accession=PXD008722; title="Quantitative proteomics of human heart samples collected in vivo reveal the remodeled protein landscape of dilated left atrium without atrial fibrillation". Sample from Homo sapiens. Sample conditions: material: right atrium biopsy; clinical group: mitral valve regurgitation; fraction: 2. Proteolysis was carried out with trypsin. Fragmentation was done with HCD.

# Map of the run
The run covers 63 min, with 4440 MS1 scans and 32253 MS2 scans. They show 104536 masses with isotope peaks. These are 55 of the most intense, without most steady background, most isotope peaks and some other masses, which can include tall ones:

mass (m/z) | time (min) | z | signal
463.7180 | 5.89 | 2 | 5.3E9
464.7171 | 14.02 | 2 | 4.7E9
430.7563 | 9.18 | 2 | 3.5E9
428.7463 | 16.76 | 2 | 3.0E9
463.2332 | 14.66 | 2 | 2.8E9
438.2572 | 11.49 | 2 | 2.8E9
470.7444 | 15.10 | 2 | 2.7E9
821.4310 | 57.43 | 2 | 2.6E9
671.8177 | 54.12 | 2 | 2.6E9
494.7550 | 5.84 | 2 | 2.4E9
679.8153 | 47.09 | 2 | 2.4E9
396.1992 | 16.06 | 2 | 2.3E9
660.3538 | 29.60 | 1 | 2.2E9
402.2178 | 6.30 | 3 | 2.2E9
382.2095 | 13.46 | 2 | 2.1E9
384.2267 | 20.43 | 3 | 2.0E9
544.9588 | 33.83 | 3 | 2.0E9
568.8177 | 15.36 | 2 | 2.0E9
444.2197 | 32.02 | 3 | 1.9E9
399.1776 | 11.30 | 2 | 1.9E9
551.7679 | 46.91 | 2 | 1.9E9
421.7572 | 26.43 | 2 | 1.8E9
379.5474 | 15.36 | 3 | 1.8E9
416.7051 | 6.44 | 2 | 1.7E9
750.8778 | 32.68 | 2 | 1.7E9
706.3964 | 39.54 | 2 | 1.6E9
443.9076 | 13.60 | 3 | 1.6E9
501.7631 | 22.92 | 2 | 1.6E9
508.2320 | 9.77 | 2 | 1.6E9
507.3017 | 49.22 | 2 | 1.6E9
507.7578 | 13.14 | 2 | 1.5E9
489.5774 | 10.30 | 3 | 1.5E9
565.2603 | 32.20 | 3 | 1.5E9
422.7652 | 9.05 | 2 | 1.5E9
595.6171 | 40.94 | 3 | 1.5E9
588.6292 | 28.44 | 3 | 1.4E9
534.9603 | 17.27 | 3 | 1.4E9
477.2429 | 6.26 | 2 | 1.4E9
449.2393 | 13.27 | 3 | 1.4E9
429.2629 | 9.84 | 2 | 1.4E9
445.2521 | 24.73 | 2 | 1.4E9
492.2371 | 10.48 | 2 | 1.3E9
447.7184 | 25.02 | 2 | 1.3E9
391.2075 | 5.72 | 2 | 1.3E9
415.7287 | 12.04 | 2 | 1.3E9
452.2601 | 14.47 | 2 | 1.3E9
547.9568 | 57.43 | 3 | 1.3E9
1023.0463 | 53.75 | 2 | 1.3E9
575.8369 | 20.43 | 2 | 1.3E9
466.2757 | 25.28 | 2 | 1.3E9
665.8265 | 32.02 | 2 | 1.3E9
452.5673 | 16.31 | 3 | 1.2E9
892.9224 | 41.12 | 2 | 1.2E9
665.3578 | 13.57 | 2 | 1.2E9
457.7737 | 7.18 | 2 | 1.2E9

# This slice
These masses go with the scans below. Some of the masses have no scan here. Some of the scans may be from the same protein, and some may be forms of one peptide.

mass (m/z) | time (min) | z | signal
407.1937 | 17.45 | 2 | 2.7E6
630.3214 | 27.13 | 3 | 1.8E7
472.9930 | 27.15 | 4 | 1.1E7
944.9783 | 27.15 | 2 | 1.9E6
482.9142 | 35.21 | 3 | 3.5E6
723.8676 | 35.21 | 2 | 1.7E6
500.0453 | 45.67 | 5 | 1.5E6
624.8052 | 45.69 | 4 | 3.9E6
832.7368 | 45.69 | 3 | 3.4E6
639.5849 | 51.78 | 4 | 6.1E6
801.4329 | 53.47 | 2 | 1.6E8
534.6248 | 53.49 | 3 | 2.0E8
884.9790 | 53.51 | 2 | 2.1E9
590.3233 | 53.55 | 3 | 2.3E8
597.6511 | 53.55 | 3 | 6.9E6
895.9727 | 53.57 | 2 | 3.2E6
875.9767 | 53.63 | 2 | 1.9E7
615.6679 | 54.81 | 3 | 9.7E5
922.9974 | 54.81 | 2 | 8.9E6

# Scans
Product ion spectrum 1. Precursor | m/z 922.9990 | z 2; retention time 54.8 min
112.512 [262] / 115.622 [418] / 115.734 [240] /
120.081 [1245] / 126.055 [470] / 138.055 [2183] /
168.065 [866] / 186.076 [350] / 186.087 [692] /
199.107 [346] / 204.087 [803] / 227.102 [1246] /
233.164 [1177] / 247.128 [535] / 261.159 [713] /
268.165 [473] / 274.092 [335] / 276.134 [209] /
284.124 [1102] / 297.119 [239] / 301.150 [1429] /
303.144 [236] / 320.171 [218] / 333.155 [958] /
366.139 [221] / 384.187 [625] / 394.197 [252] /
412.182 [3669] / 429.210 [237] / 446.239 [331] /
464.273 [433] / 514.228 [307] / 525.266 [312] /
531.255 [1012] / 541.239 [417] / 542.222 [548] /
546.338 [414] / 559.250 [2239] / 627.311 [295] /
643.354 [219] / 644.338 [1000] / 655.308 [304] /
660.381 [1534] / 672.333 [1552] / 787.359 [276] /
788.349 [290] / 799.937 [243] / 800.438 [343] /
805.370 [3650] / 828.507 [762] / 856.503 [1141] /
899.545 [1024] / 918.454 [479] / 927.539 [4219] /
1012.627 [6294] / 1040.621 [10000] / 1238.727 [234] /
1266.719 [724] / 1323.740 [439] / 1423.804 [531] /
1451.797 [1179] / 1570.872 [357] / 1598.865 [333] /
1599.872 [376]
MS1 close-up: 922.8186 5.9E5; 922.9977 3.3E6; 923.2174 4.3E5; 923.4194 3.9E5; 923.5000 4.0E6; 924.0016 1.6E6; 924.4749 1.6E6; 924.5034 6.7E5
Labelled peaks: 247.13 y2, 394.20 y3, 805.37 y7, 918.45 y8, 320.17 b2, 546.34 b4, 660.38 b5, 856.50 b7, 927.54 b8, 464.27 b8^2+, 1040.62 b9, 1266.72 b11, 1323.74 b12, 1451.80 b13, 1598.87 b14, 799.94 b14^2+, 787.36 y7-H2O, 788.35 y7-NH3, 303.14 b2-NH3, 643.35 b5-NH3, 828.51 a7, 899.55 a8, 1012.63 a9, 1238.73 a11, 1423.80 a13, 1570.87 a14, 186.09 int. GQ, 199.11 int. PE-CO, 227.10 int. PE, 233.16 int. FI-CO, 261.16 int. FI, 268.17 int. PVA, 276.13 int. QF, 284.12 int. PEG, 333.16 int. GQF, 412.18 int. PEGQ, 446.24 int. GQFI, 559.25 int. PEGQF, 672.33 int. PEGQFI, 120.08 Imm-F, 800.44 b14^2+ 13C, 1599.87 b14 13C
Matches:
  YRILNPVAIPEGQFID (confident)

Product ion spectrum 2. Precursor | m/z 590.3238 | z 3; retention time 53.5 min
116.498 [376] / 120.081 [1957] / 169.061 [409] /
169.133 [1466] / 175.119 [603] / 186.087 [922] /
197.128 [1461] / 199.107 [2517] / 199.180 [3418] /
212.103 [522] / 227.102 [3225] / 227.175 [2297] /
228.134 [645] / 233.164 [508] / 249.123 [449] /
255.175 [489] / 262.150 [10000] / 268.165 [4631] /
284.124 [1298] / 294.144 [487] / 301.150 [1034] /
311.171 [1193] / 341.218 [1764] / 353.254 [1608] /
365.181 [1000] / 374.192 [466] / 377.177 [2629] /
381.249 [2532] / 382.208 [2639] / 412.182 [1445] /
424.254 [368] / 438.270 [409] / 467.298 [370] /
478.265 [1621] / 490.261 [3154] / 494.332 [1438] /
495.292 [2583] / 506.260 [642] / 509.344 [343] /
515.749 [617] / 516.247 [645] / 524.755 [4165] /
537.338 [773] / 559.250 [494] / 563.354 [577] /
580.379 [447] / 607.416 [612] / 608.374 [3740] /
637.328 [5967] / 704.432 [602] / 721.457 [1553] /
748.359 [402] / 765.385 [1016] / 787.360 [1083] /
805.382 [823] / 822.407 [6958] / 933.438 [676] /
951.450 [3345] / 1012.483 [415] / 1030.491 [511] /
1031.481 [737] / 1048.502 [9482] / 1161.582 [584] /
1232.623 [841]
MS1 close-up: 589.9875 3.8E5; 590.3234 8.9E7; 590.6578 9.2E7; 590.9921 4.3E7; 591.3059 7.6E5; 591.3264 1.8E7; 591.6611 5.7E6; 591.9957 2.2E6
Labelled peaks: 175.12 y1, 262.15 y2, 377.18 y3, 490.26 y4, 637.33 y5, 765.39 y6, 822.41 y7, 951.45 y8, 1048.50 y9, 524.76 y9^2+, 1161.58 y10, 1232.62 y11, 227.18 b2, 341.22 b3, 438.27 b4, 537.34 b5, 608.37 b6, 721.46 b7, 748.36 y6-NH3, 374.19 y6-H2O^2+, 805.38 y7-NH3, 933.44 y8-H2O, 1030.49 y9-H2O, 1031.48 y9-NH3, 515.75 y9-H2O^2+, 516.25 y9-NH3^2+, 704.43 b7-NH3, 199.18 a2, 509.34 a5, 580.38 a6, 169.13 int. PV-CO, 186.09 int. GQ, 197.13 int. PV, 199.11 int. PE-CO, 212.10 int. NP, 227.10 int. PE, 228.13 int. LN, 268.17 int. PVA, 284.12 int. PEG, 311.17 int. NPV, 381.25 int. PVAI, 382.21 int. NPVA, 412.18 int. PEGQ, 424.25 int. LNPV, 559.25 int. PEGQF, 120.08 Imm-F
Matches:
  ILNPVAIPEGQFIDSR (confident)

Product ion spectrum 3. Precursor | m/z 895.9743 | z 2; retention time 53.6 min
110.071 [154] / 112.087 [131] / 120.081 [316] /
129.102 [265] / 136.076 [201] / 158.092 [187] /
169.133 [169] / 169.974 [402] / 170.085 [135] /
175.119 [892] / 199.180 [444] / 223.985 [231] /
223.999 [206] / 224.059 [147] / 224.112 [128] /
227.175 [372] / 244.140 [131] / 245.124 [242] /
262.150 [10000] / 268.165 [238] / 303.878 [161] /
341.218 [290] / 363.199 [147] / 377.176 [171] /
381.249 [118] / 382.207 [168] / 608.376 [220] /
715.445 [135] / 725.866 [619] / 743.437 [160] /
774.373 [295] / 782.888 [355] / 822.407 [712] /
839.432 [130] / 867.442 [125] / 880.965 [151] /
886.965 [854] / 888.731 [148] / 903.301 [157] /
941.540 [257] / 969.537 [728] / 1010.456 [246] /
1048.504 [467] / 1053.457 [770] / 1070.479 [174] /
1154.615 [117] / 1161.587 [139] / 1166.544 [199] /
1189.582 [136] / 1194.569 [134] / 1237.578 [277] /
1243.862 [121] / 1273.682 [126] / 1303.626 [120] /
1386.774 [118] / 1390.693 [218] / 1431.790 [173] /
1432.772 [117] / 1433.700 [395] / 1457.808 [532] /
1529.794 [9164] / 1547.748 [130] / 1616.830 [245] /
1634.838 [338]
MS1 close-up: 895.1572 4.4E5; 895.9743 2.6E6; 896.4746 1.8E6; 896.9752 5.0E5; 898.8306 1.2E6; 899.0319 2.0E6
Compared with scan 2, this peptide measures about 21.98 Da heavier. The peaks in common include scan 2's b2, b3, b6, y1, y2, y3 and y7. Shifted by that mass: scan 2's y9 to 1070.48.
Labelled peaks: 175.12 y1, 262.15 y2, 377.18 y3, 822.41 y7, 1070.48 y9, 725.87 y13^2+, 782.89 y14^2+, 839.43 y15^2+, 227.18 b2, 341.22 b3, 608.38 b6, 969.54 b9, 1154.62 b11, 1529.79 b14, 1616.83 b15, 158.09 y1-NH3, 244.14 y2-H2O, 245.12 y2-NH3, 1053.46 y9-NH3, 1166.54 y10-NH3, 1237.58 y11-NH3, 1433.70 y13-NH3, 1547.75 y14-NH3, 774.37 y14-NH3^2+, 199.18 a2, 941.54 a9, 886.97 parent-H2O^2+, 268.17 int. PVA, 381.25 int. PVAI, 382.21 int. NPVA, 112.09 Imm-R-NH3, 120.08 Imm-F
Matches:
  ILNPVAIPEGQFIDSR plus a sodium ion in place of a proton (+21.982 Da), site not determined (probable)

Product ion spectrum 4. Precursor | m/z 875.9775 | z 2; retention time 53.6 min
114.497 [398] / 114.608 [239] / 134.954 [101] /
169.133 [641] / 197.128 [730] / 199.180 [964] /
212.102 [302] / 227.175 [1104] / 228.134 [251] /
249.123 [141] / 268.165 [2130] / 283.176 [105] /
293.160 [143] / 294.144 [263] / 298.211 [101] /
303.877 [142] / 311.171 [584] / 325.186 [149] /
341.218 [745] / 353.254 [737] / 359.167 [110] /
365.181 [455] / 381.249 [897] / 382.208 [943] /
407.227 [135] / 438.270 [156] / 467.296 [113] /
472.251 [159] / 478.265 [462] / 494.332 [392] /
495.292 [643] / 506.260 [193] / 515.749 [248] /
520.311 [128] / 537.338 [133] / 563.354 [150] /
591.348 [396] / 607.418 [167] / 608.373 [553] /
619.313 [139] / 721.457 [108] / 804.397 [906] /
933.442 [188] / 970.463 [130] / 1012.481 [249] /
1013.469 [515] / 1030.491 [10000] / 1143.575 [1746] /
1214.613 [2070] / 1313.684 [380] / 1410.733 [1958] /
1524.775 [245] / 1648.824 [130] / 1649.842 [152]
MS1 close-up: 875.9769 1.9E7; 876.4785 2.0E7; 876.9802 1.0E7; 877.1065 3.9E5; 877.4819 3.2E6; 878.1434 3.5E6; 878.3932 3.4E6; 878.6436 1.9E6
Relative to scan 2, this peptide measures about 18.01 Da lighter. Shared peaks include scan 2's b2, b3, b4, b5, b6 and b7. Moved by the same mass: that scan's y3 to 359.17, y4 to 472.25, y5 to 619.31, y7 to 804.40, y8 to 933.44.
Labelled peaks: 359.17 y3, 472.25 y4, 619.31 y5, 804.40 y7, 933.44 y8, 1030.49 y9, 515.75 y9^2+, 1143.58 y10, 1214.61 y11, 1313.68 y12, 1410.73 y13, 1524.78 y14, 227.18 b2, 341.22 b3, 438.27 b4, 537.34 b5, 608.37 b6, 721.46 b7, 1012.48 y9-H2O, 1013.47 y9-NH3, 520.31 b5-NH3, 591.35 b6-NH3, 199.18 a2, 169.13 int. PV-CO, 197.13 int. PV, 212.10 int. NP, 228.13 int. LN, 268.17 int. PVA, 311.17 int. NPV, 325.19 int. LNP, 381.25 int. PVAI, 382.21 int. NPVA
Matches:
  ILNPVAIPEGQFID(-h2o)SR (likely)
  ILNPVAIPEGQFIDS(-h2o)R (unlikely)

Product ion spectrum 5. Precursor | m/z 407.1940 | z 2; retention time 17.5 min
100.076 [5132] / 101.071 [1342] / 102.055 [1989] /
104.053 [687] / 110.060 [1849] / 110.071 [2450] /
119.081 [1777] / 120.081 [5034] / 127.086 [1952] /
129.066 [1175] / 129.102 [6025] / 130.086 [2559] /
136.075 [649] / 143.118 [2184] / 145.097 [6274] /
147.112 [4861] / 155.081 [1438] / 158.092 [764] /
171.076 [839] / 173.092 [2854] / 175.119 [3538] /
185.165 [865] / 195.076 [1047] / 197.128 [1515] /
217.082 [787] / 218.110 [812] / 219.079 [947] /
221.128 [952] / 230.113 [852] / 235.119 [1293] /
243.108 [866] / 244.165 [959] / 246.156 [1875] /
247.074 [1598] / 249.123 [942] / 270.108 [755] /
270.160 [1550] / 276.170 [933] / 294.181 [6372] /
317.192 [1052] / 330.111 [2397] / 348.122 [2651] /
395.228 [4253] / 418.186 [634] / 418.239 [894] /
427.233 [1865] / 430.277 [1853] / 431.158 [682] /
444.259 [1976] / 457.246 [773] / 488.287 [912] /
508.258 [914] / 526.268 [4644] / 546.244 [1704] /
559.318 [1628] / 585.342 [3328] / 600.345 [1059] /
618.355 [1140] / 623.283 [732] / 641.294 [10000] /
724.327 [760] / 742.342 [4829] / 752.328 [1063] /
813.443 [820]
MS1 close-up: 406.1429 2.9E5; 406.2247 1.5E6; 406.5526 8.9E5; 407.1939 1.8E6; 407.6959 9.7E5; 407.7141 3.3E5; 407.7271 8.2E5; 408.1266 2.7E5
Labelled peaks: 147.11 y1, 294.18 y2, 395.23 y3, 526.27 y4, 641.29 y5, 742.34 y6, 173.09 b2, 129.10 y1-H2O, 130.09 y1-NH3, 276.17 y2-H2O, 508.26 y4-H2O, 623.28 y5-H2O, 724.33 y6-H2O, 155.08 b2-H2O, 270.11 b3-H2O, 145.10 a2, 217.08 int. TD, 219.08 int. DM-CO, 221.13 int. TF-CO, 247.07 int. DM, 249.12 int. TF, 330.11 int. TDM-H2O, 348.12 int. TDM, 104.05 Imm-M, 120.08 Imm-F
Matches:
  ATDMTFK (confident)

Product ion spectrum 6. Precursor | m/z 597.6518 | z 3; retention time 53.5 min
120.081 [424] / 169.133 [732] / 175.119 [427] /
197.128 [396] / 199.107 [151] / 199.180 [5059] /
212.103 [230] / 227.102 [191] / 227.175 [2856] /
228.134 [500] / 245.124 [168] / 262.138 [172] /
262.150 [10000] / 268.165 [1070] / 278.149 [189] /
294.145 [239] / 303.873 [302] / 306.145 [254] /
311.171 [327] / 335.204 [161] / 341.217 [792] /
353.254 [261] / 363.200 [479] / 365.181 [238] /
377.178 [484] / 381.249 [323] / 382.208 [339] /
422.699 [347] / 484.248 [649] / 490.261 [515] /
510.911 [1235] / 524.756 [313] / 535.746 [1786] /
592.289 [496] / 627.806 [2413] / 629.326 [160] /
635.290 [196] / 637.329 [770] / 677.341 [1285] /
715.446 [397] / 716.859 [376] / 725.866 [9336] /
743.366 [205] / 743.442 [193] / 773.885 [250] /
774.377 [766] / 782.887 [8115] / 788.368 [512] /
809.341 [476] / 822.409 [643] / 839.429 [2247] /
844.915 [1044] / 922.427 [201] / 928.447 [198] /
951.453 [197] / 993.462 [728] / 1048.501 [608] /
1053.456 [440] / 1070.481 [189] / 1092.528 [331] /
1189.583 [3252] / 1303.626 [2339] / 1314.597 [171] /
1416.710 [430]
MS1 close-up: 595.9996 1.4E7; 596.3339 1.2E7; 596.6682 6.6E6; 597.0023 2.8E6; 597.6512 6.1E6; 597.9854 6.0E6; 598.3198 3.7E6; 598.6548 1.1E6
Same neutral mass and time as scan 3, whose b3, y2, y3, y7, y9, y13^2+, y14^2+ and y15^2+ recur. So this is probably the same peptide, although on its own this scan gives no match.
Labelled peaks: -
Matches: no reliable match

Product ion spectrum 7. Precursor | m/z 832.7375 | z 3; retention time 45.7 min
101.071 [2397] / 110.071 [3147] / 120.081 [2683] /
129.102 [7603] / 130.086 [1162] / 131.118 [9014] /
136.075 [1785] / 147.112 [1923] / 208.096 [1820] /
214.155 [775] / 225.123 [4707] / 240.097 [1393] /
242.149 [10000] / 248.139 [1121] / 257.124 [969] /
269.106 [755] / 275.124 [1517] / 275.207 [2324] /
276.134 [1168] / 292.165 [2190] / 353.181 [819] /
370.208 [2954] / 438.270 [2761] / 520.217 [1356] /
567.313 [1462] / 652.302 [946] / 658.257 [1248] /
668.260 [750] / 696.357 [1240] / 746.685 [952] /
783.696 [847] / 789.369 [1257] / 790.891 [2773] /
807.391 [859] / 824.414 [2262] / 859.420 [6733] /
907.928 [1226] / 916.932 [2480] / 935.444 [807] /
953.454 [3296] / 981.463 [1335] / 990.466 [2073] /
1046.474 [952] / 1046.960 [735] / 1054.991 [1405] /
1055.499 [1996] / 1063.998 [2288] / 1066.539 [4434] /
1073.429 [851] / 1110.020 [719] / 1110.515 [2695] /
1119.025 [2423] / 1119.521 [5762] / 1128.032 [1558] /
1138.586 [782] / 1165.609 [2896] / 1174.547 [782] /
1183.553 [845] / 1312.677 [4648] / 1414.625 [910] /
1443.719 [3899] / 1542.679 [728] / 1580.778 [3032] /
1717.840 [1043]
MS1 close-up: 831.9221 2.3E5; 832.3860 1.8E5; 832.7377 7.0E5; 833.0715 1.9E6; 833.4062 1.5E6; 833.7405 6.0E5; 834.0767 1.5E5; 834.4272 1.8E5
Labelled peaks: 147.11 y1, 275.21 y2, 438.27 y3, 567.31 y4, 696.36 y5, 824.41 y6, 953.45 y7, 1066.54 y8, 1165.61 y9, 1312.68 y10, 1443.72 y11, 1580.78 y12, 790.89 y12^2+, 1717.84 y13, 859.42 y13^2+, 916.93 y14^2+, 990.47 y15^2+, 1064.00 y16^2+, 1128.03 y17^2+, 242.15 b2, 370.21 b3, 129.10 y1-H2O, 130.09 y1-NH3, 807.39 y6-NH3, 935.44 y7-H2O, 907.93 y14-H2O^2+, 981.46 y15-H2O^2+, 1054.99 y16-H2O^2+, 1119.03 y17-H2O^2+, 1119.52 y17-NH3^2+, 1183.55 y18-NH3^2+, 225.12 b2-NH3, 353.18 b3-NH3, 214.16 a2, 248.14 int. QF-CO, 257.12 int. QQ, 269.11 int. HM, 275.12 int. HH, 276.13 int. QF, 292.17 int. YK, 101.07 Imm-Q, 110.07 Imm-H, 120.08 Imm-F, 136.08 Imm-Y, 1055.50 y16-H2O^2+ 13C
Matches:
  LQQFFN(deam)HHMFVLEQEEYKK (confident)

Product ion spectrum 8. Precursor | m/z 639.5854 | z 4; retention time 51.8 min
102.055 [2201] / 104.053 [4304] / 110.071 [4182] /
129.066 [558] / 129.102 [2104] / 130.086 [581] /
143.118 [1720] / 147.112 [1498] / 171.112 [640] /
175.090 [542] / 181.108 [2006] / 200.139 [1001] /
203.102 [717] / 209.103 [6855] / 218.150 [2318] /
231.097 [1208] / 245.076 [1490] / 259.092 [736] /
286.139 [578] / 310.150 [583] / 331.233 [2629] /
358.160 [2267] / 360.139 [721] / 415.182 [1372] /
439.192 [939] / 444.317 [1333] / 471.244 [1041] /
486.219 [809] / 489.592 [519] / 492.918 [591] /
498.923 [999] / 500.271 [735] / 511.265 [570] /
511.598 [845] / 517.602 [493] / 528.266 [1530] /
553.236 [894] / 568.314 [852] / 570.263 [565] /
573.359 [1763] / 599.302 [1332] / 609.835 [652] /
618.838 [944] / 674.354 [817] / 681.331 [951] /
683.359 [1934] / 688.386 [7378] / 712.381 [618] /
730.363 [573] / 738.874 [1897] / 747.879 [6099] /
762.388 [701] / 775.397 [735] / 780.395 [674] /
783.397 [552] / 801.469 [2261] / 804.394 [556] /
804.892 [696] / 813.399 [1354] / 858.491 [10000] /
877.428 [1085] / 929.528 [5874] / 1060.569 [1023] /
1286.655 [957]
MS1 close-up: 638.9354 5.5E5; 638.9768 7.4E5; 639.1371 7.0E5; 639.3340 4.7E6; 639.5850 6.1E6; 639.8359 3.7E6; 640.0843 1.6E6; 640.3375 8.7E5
Labelled peaks: 147.11 y1, 218.15 y2, 331.23 y3, 444.32 y4, 573.36 y5, 688.39 y6, 801.47 y7, 858.49 y8, 929.53 y9, 1060.57 y10, 209.10 b2, 310.15 b3, 439.19 b4, 553.24 b5, 681.33 b6, 780.40 b7, 568.31 b10^2+, 618.84 b11^2+, 683.36 b12^2+, 747.88 b13^2+, 498.92 b13^3+, 813.40 b14^2+, 877.43 b16^2+, 129.10 y1-H2O, 130.09 y1-NH3, 200.14 y2-H2O, 762.39 b7-H2O, 609.84 b11-H2O^2+, 674.35 b12-H2O^2+, 738.87 b13-H2O^2+, 804.39 b14-H2O^2+, 804.89 b14-NH3^2+, 181.11 a2, 129.07 int. AG, 143.12 int. GL-CO, 171.11 int. GL, 203.10 int. TE-CO, 231.10 int. TE, 245.08 int. DE, 259.09 int. EE, 286.14 int. GLD, 358.16 int. LDE, 360.14 int. TEE, 415.18 int. GLDE, 471.24 int. LDEI, 102.06 Imm-E, 104.05 Imm-M, 110.07 Imm-H
Matches:
  HATENKVKNLTEEMAGLDEIIAK selected as M+1 (confident)

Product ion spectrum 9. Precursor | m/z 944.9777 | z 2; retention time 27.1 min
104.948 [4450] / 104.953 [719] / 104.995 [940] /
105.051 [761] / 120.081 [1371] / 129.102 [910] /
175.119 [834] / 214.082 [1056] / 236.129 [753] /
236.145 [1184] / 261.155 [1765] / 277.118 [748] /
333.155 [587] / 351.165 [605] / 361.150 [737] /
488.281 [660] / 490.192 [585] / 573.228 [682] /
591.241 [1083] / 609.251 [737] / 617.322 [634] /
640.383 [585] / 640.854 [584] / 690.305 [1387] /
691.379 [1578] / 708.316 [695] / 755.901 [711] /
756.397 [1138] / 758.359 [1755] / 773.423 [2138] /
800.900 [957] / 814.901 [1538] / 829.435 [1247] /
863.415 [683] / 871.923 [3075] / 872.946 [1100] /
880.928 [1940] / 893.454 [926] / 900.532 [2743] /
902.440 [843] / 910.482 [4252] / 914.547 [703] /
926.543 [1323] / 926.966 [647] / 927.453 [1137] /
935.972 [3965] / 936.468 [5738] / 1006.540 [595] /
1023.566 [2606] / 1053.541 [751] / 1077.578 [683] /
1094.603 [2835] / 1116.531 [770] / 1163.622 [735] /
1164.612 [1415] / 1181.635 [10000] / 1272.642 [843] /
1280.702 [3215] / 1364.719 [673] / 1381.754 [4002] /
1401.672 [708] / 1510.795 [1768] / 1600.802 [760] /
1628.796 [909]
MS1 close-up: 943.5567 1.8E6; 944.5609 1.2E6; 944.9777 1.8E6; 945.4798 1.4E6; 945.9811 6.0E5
Labelled peaks: 261.16 y2, 488.28 y4, 617.32 y5, 773.42 y6, 910.48 y7, 1023.57 y8, 1094.60 y9, 1181.64 y10, 1280.70 y11, 640.85 y11^2+, 1381.75 y12, 691.38 y12^2+, 1510.80 y13, 755.90 y13^2+, 829.44 y14^2+, 872.95 y15^2+, 609.25 b6, 708.32 b7, 1116.53 b11, 1401.67 b13, 758.36 b14^2+, 1628.80 b15, 814.90 b15^2+, 871.92 b16^2+, 129.10 y1-H2O, 756.40 y6-NH3, 893.45 y7-NH3, 1006.54 y8-NH3, 1077.58 y9-NH3, 1163.62 y10-H2O, 1164.61 y10-NH3, 1364.72 y12-NH3, 214.08 b3-H2O, 361.15 b4-H2O, 490.19 b5-H2O, 591.24 b6-H2O, 690.31 b7-H2O, 863.42 b16-NH3^2+, 1600.80 a15, 935.97 parent-H2O^2+, 936.47 parent-NH3^2+, 277.12 int. FQ(deam), 120.08 Imm-F
Matches:
  GSSFQ(deam)TVSALHRENLNK (confident)

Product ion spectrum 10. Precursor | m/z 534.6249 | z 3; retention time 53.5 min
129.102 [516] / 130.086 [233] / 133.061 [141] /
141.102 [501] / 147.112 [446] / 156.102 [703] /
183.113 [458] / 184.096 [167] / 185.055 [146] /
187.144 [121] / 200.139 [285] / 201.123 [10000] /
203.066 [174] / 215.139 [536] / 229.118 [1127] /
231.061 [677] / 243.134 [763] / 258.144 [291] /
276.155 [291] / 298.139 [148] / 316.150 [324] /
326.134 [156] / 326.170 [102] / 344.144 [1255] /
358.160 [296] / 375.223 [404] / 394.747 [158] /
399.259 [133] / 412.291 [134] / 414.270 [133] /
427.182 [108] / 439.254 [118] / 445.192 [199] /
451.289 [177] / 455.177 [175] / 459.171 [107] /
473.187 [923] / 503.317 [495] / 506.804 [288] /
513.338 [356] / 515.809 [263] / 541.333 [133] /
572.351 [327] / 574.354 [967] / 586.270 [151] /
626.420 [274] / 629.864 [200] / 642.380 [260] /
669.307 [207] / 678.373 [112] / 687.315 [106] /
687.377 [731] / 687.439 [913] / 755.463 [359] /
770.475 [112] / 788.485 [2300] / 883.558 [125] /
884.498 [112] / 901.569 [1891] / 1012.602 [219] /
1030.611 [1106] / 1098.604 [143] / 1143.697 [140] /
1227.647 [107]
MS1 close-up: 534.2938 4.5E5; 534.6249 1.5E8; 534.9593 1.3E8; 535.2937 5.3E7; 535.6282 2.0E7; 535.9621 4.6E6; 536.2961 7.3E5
Labelled peaks: 147.11 y1, 276.16 y2, 375.22 y3, 503.32 y4, 574.35 y5, 687.44 y6, 788.49 y7, 394.75 y7^2+, 901.57 y8, 451.29 y8^2+, 1030.61 y9, 515.81 y9^2+, 1143.70 y10, 572.35 y10^2+, 629.86 y11^2+, 687.38 y12^2+, 229.12 b2, 344.14 b3, 459.17 b4, 1227.65 b11, 129.10 y1-H2O, 130.09 y1-NH3, 258.14 y2-H2O, 770.48 y7-H2O, 883.56 y8-H2O, 1012.60 y9-H2O, 506.80 y9-H2O^2+, 678.37 y12-H2O^2+, 326.13 b3-H2O, 201.12 a2, 316.15 a3, 187.14 int. LT-CO, 200.14 int. AK, 203.07 int. DD-CO, 215.14 int. LT, 231.06 int. DD, 243.13 int. LE, 358.16 int. DLE, 399.26 int. LTLA, 412.29 int. LAKV, 414.27 int. TLAK, 473.19 int. DDLE
Matches:
  DIDDLELTLAKVEK (confident)

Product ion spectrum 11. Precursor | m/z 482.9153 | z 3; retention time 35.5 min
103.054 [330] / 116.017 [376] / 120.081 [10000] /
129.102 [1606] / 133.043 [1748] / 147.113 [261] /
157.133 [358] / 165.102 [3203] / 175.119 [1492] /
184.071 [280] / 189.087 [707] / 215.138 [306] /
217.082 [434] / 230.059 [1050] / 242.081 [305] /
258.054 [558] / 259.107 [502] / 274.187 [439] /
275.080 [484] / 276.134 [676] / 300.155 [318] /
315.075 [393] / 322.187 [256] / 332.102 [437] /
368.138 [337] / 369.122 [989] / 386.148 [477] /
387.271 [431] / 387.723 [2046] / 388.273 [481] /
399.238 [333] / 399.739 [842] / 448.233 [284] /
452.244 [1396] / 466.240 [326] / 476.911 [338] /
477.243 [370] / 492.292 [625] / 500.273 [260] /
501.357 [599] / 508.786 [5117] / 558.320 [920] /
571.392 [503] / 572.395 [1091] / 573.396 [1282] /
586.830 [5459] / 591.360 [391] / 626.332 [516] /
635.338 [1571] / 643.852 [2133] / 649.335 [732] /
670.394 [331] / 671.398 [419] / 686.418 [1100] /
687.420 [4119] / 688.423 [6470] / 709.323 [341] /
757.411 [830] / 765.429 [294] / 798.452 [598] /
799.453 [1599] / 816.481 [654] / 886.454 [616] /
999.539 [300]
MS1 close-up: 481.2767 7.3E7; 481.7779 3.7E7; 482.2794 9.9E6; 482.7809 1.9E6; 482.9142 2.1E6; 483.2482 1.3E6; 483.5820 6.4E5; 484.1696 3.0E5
Labelled peaks: 175.12 y1, 448.23 y3, 387.72 y6^2+, 452.24 y7^2+, 508.79 y8^2+, 558.32 y9^2+, 586.83 y10^2+, 643.85 y11^2+, 275.08 b2, 332.10 b3, 757.41 y6-NH3, 886.45 y7-NH3, 999.54 y8-NH3, 500.27 y8-NH3^2+, 635.34 y11-NH3^2+, 258.05 b2-NH3, 315.08 b3-NH3, 133.04 a1, 476.91 parent-H2O^3+, 477.24 parent-NH3^3+, 300.16 int. LEG
Matches:
  C(cam)NGVLEGIRIC(cam)R (confident)

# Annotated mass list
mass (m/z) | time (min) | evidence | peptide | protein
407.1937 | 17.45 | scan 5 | ATDMTFK | MYH6 (or a close relative)
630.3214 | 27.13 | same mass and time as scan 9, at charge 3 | GSSFQ(deam)TVSALHRENLNK | MYH6 (or a close relative)
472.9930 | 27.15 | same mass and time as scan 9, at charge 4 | GSSFQ(deam)TVSALHRENLNK | MYH6 (or a close relative)
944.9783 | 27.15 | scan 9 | GSSFQ(deam)TVSALHRENLNK | MYH6 (or a close relative)
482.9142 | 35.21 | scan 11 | C(cam)NGVLEGIRIC(cam)R | MYH6 (or a close relative)
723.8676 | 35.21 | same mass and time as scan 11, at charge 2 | C(cam)NGVLEGIRIC(cam)R | MYH6 (or a close relative)
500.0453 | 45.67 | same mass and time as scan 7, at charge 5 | LQQFFN(deam)HHMFVLEQEEYKK | MYH6 (or a close relative)
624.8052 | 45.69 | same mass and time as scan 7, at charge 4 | LQQFFN(deam)HHMFVLEQEEYKK | MYH6 (or a close relative)
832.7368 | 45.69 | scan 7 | LQQFFN(deam)HHMFVLEQEEYKK | MYH6 (or a close relative)
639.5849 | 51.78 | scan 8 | HATENKVKNLTEEMAGLDEIIAK selected as M+1 | MYH6 (or a close relative)
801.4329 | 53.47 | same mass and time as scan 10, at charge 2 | DIDDLELTLAKVEK | MYH6 (or a close relative)
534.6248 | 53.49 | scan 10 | DIDDLELTLAKVEK | MYH6 (or a close relative)
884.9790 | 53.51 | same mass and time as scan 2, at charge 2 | ILNPVAIPEGQFIDSR | MYH6
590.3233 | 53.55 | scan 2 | ILNPVAIPEGQFIDSR | MYH6
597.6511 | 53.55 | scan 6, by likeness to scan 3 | ILNPVAIPEGQFIDSR with a sodium ion in place of a proton (+21.982 Da) (unlocalised) | MYH6
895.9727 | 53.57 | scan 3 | ILNPVAIPEGQFIDSR plus a sodium ion in place of a proton (+21.982 Da), site not determined | MYH6
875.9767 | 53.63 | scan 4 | ILNPVAIPEGQFID(-h2o)SR (site uncertain) | MYH6
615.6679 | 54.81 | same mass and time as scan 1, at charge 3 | YRILNPVAIPEGQFID | MYH6
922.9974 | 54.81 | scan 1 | YRILNPVAIPEGQFID | MYH6

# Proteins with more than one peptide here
- Scans 1, 2, 3, 4, 5, 7, 8, 9, 10 and 11: 8 peptides of Myosin-6 (MYH6, P13533). These scans cover residues 486-504, 544-550, 643-659, 697-708, 724-741, 955-968 and 971-993 of its 1939 residues. 6 of the peptides could also come from a close relative.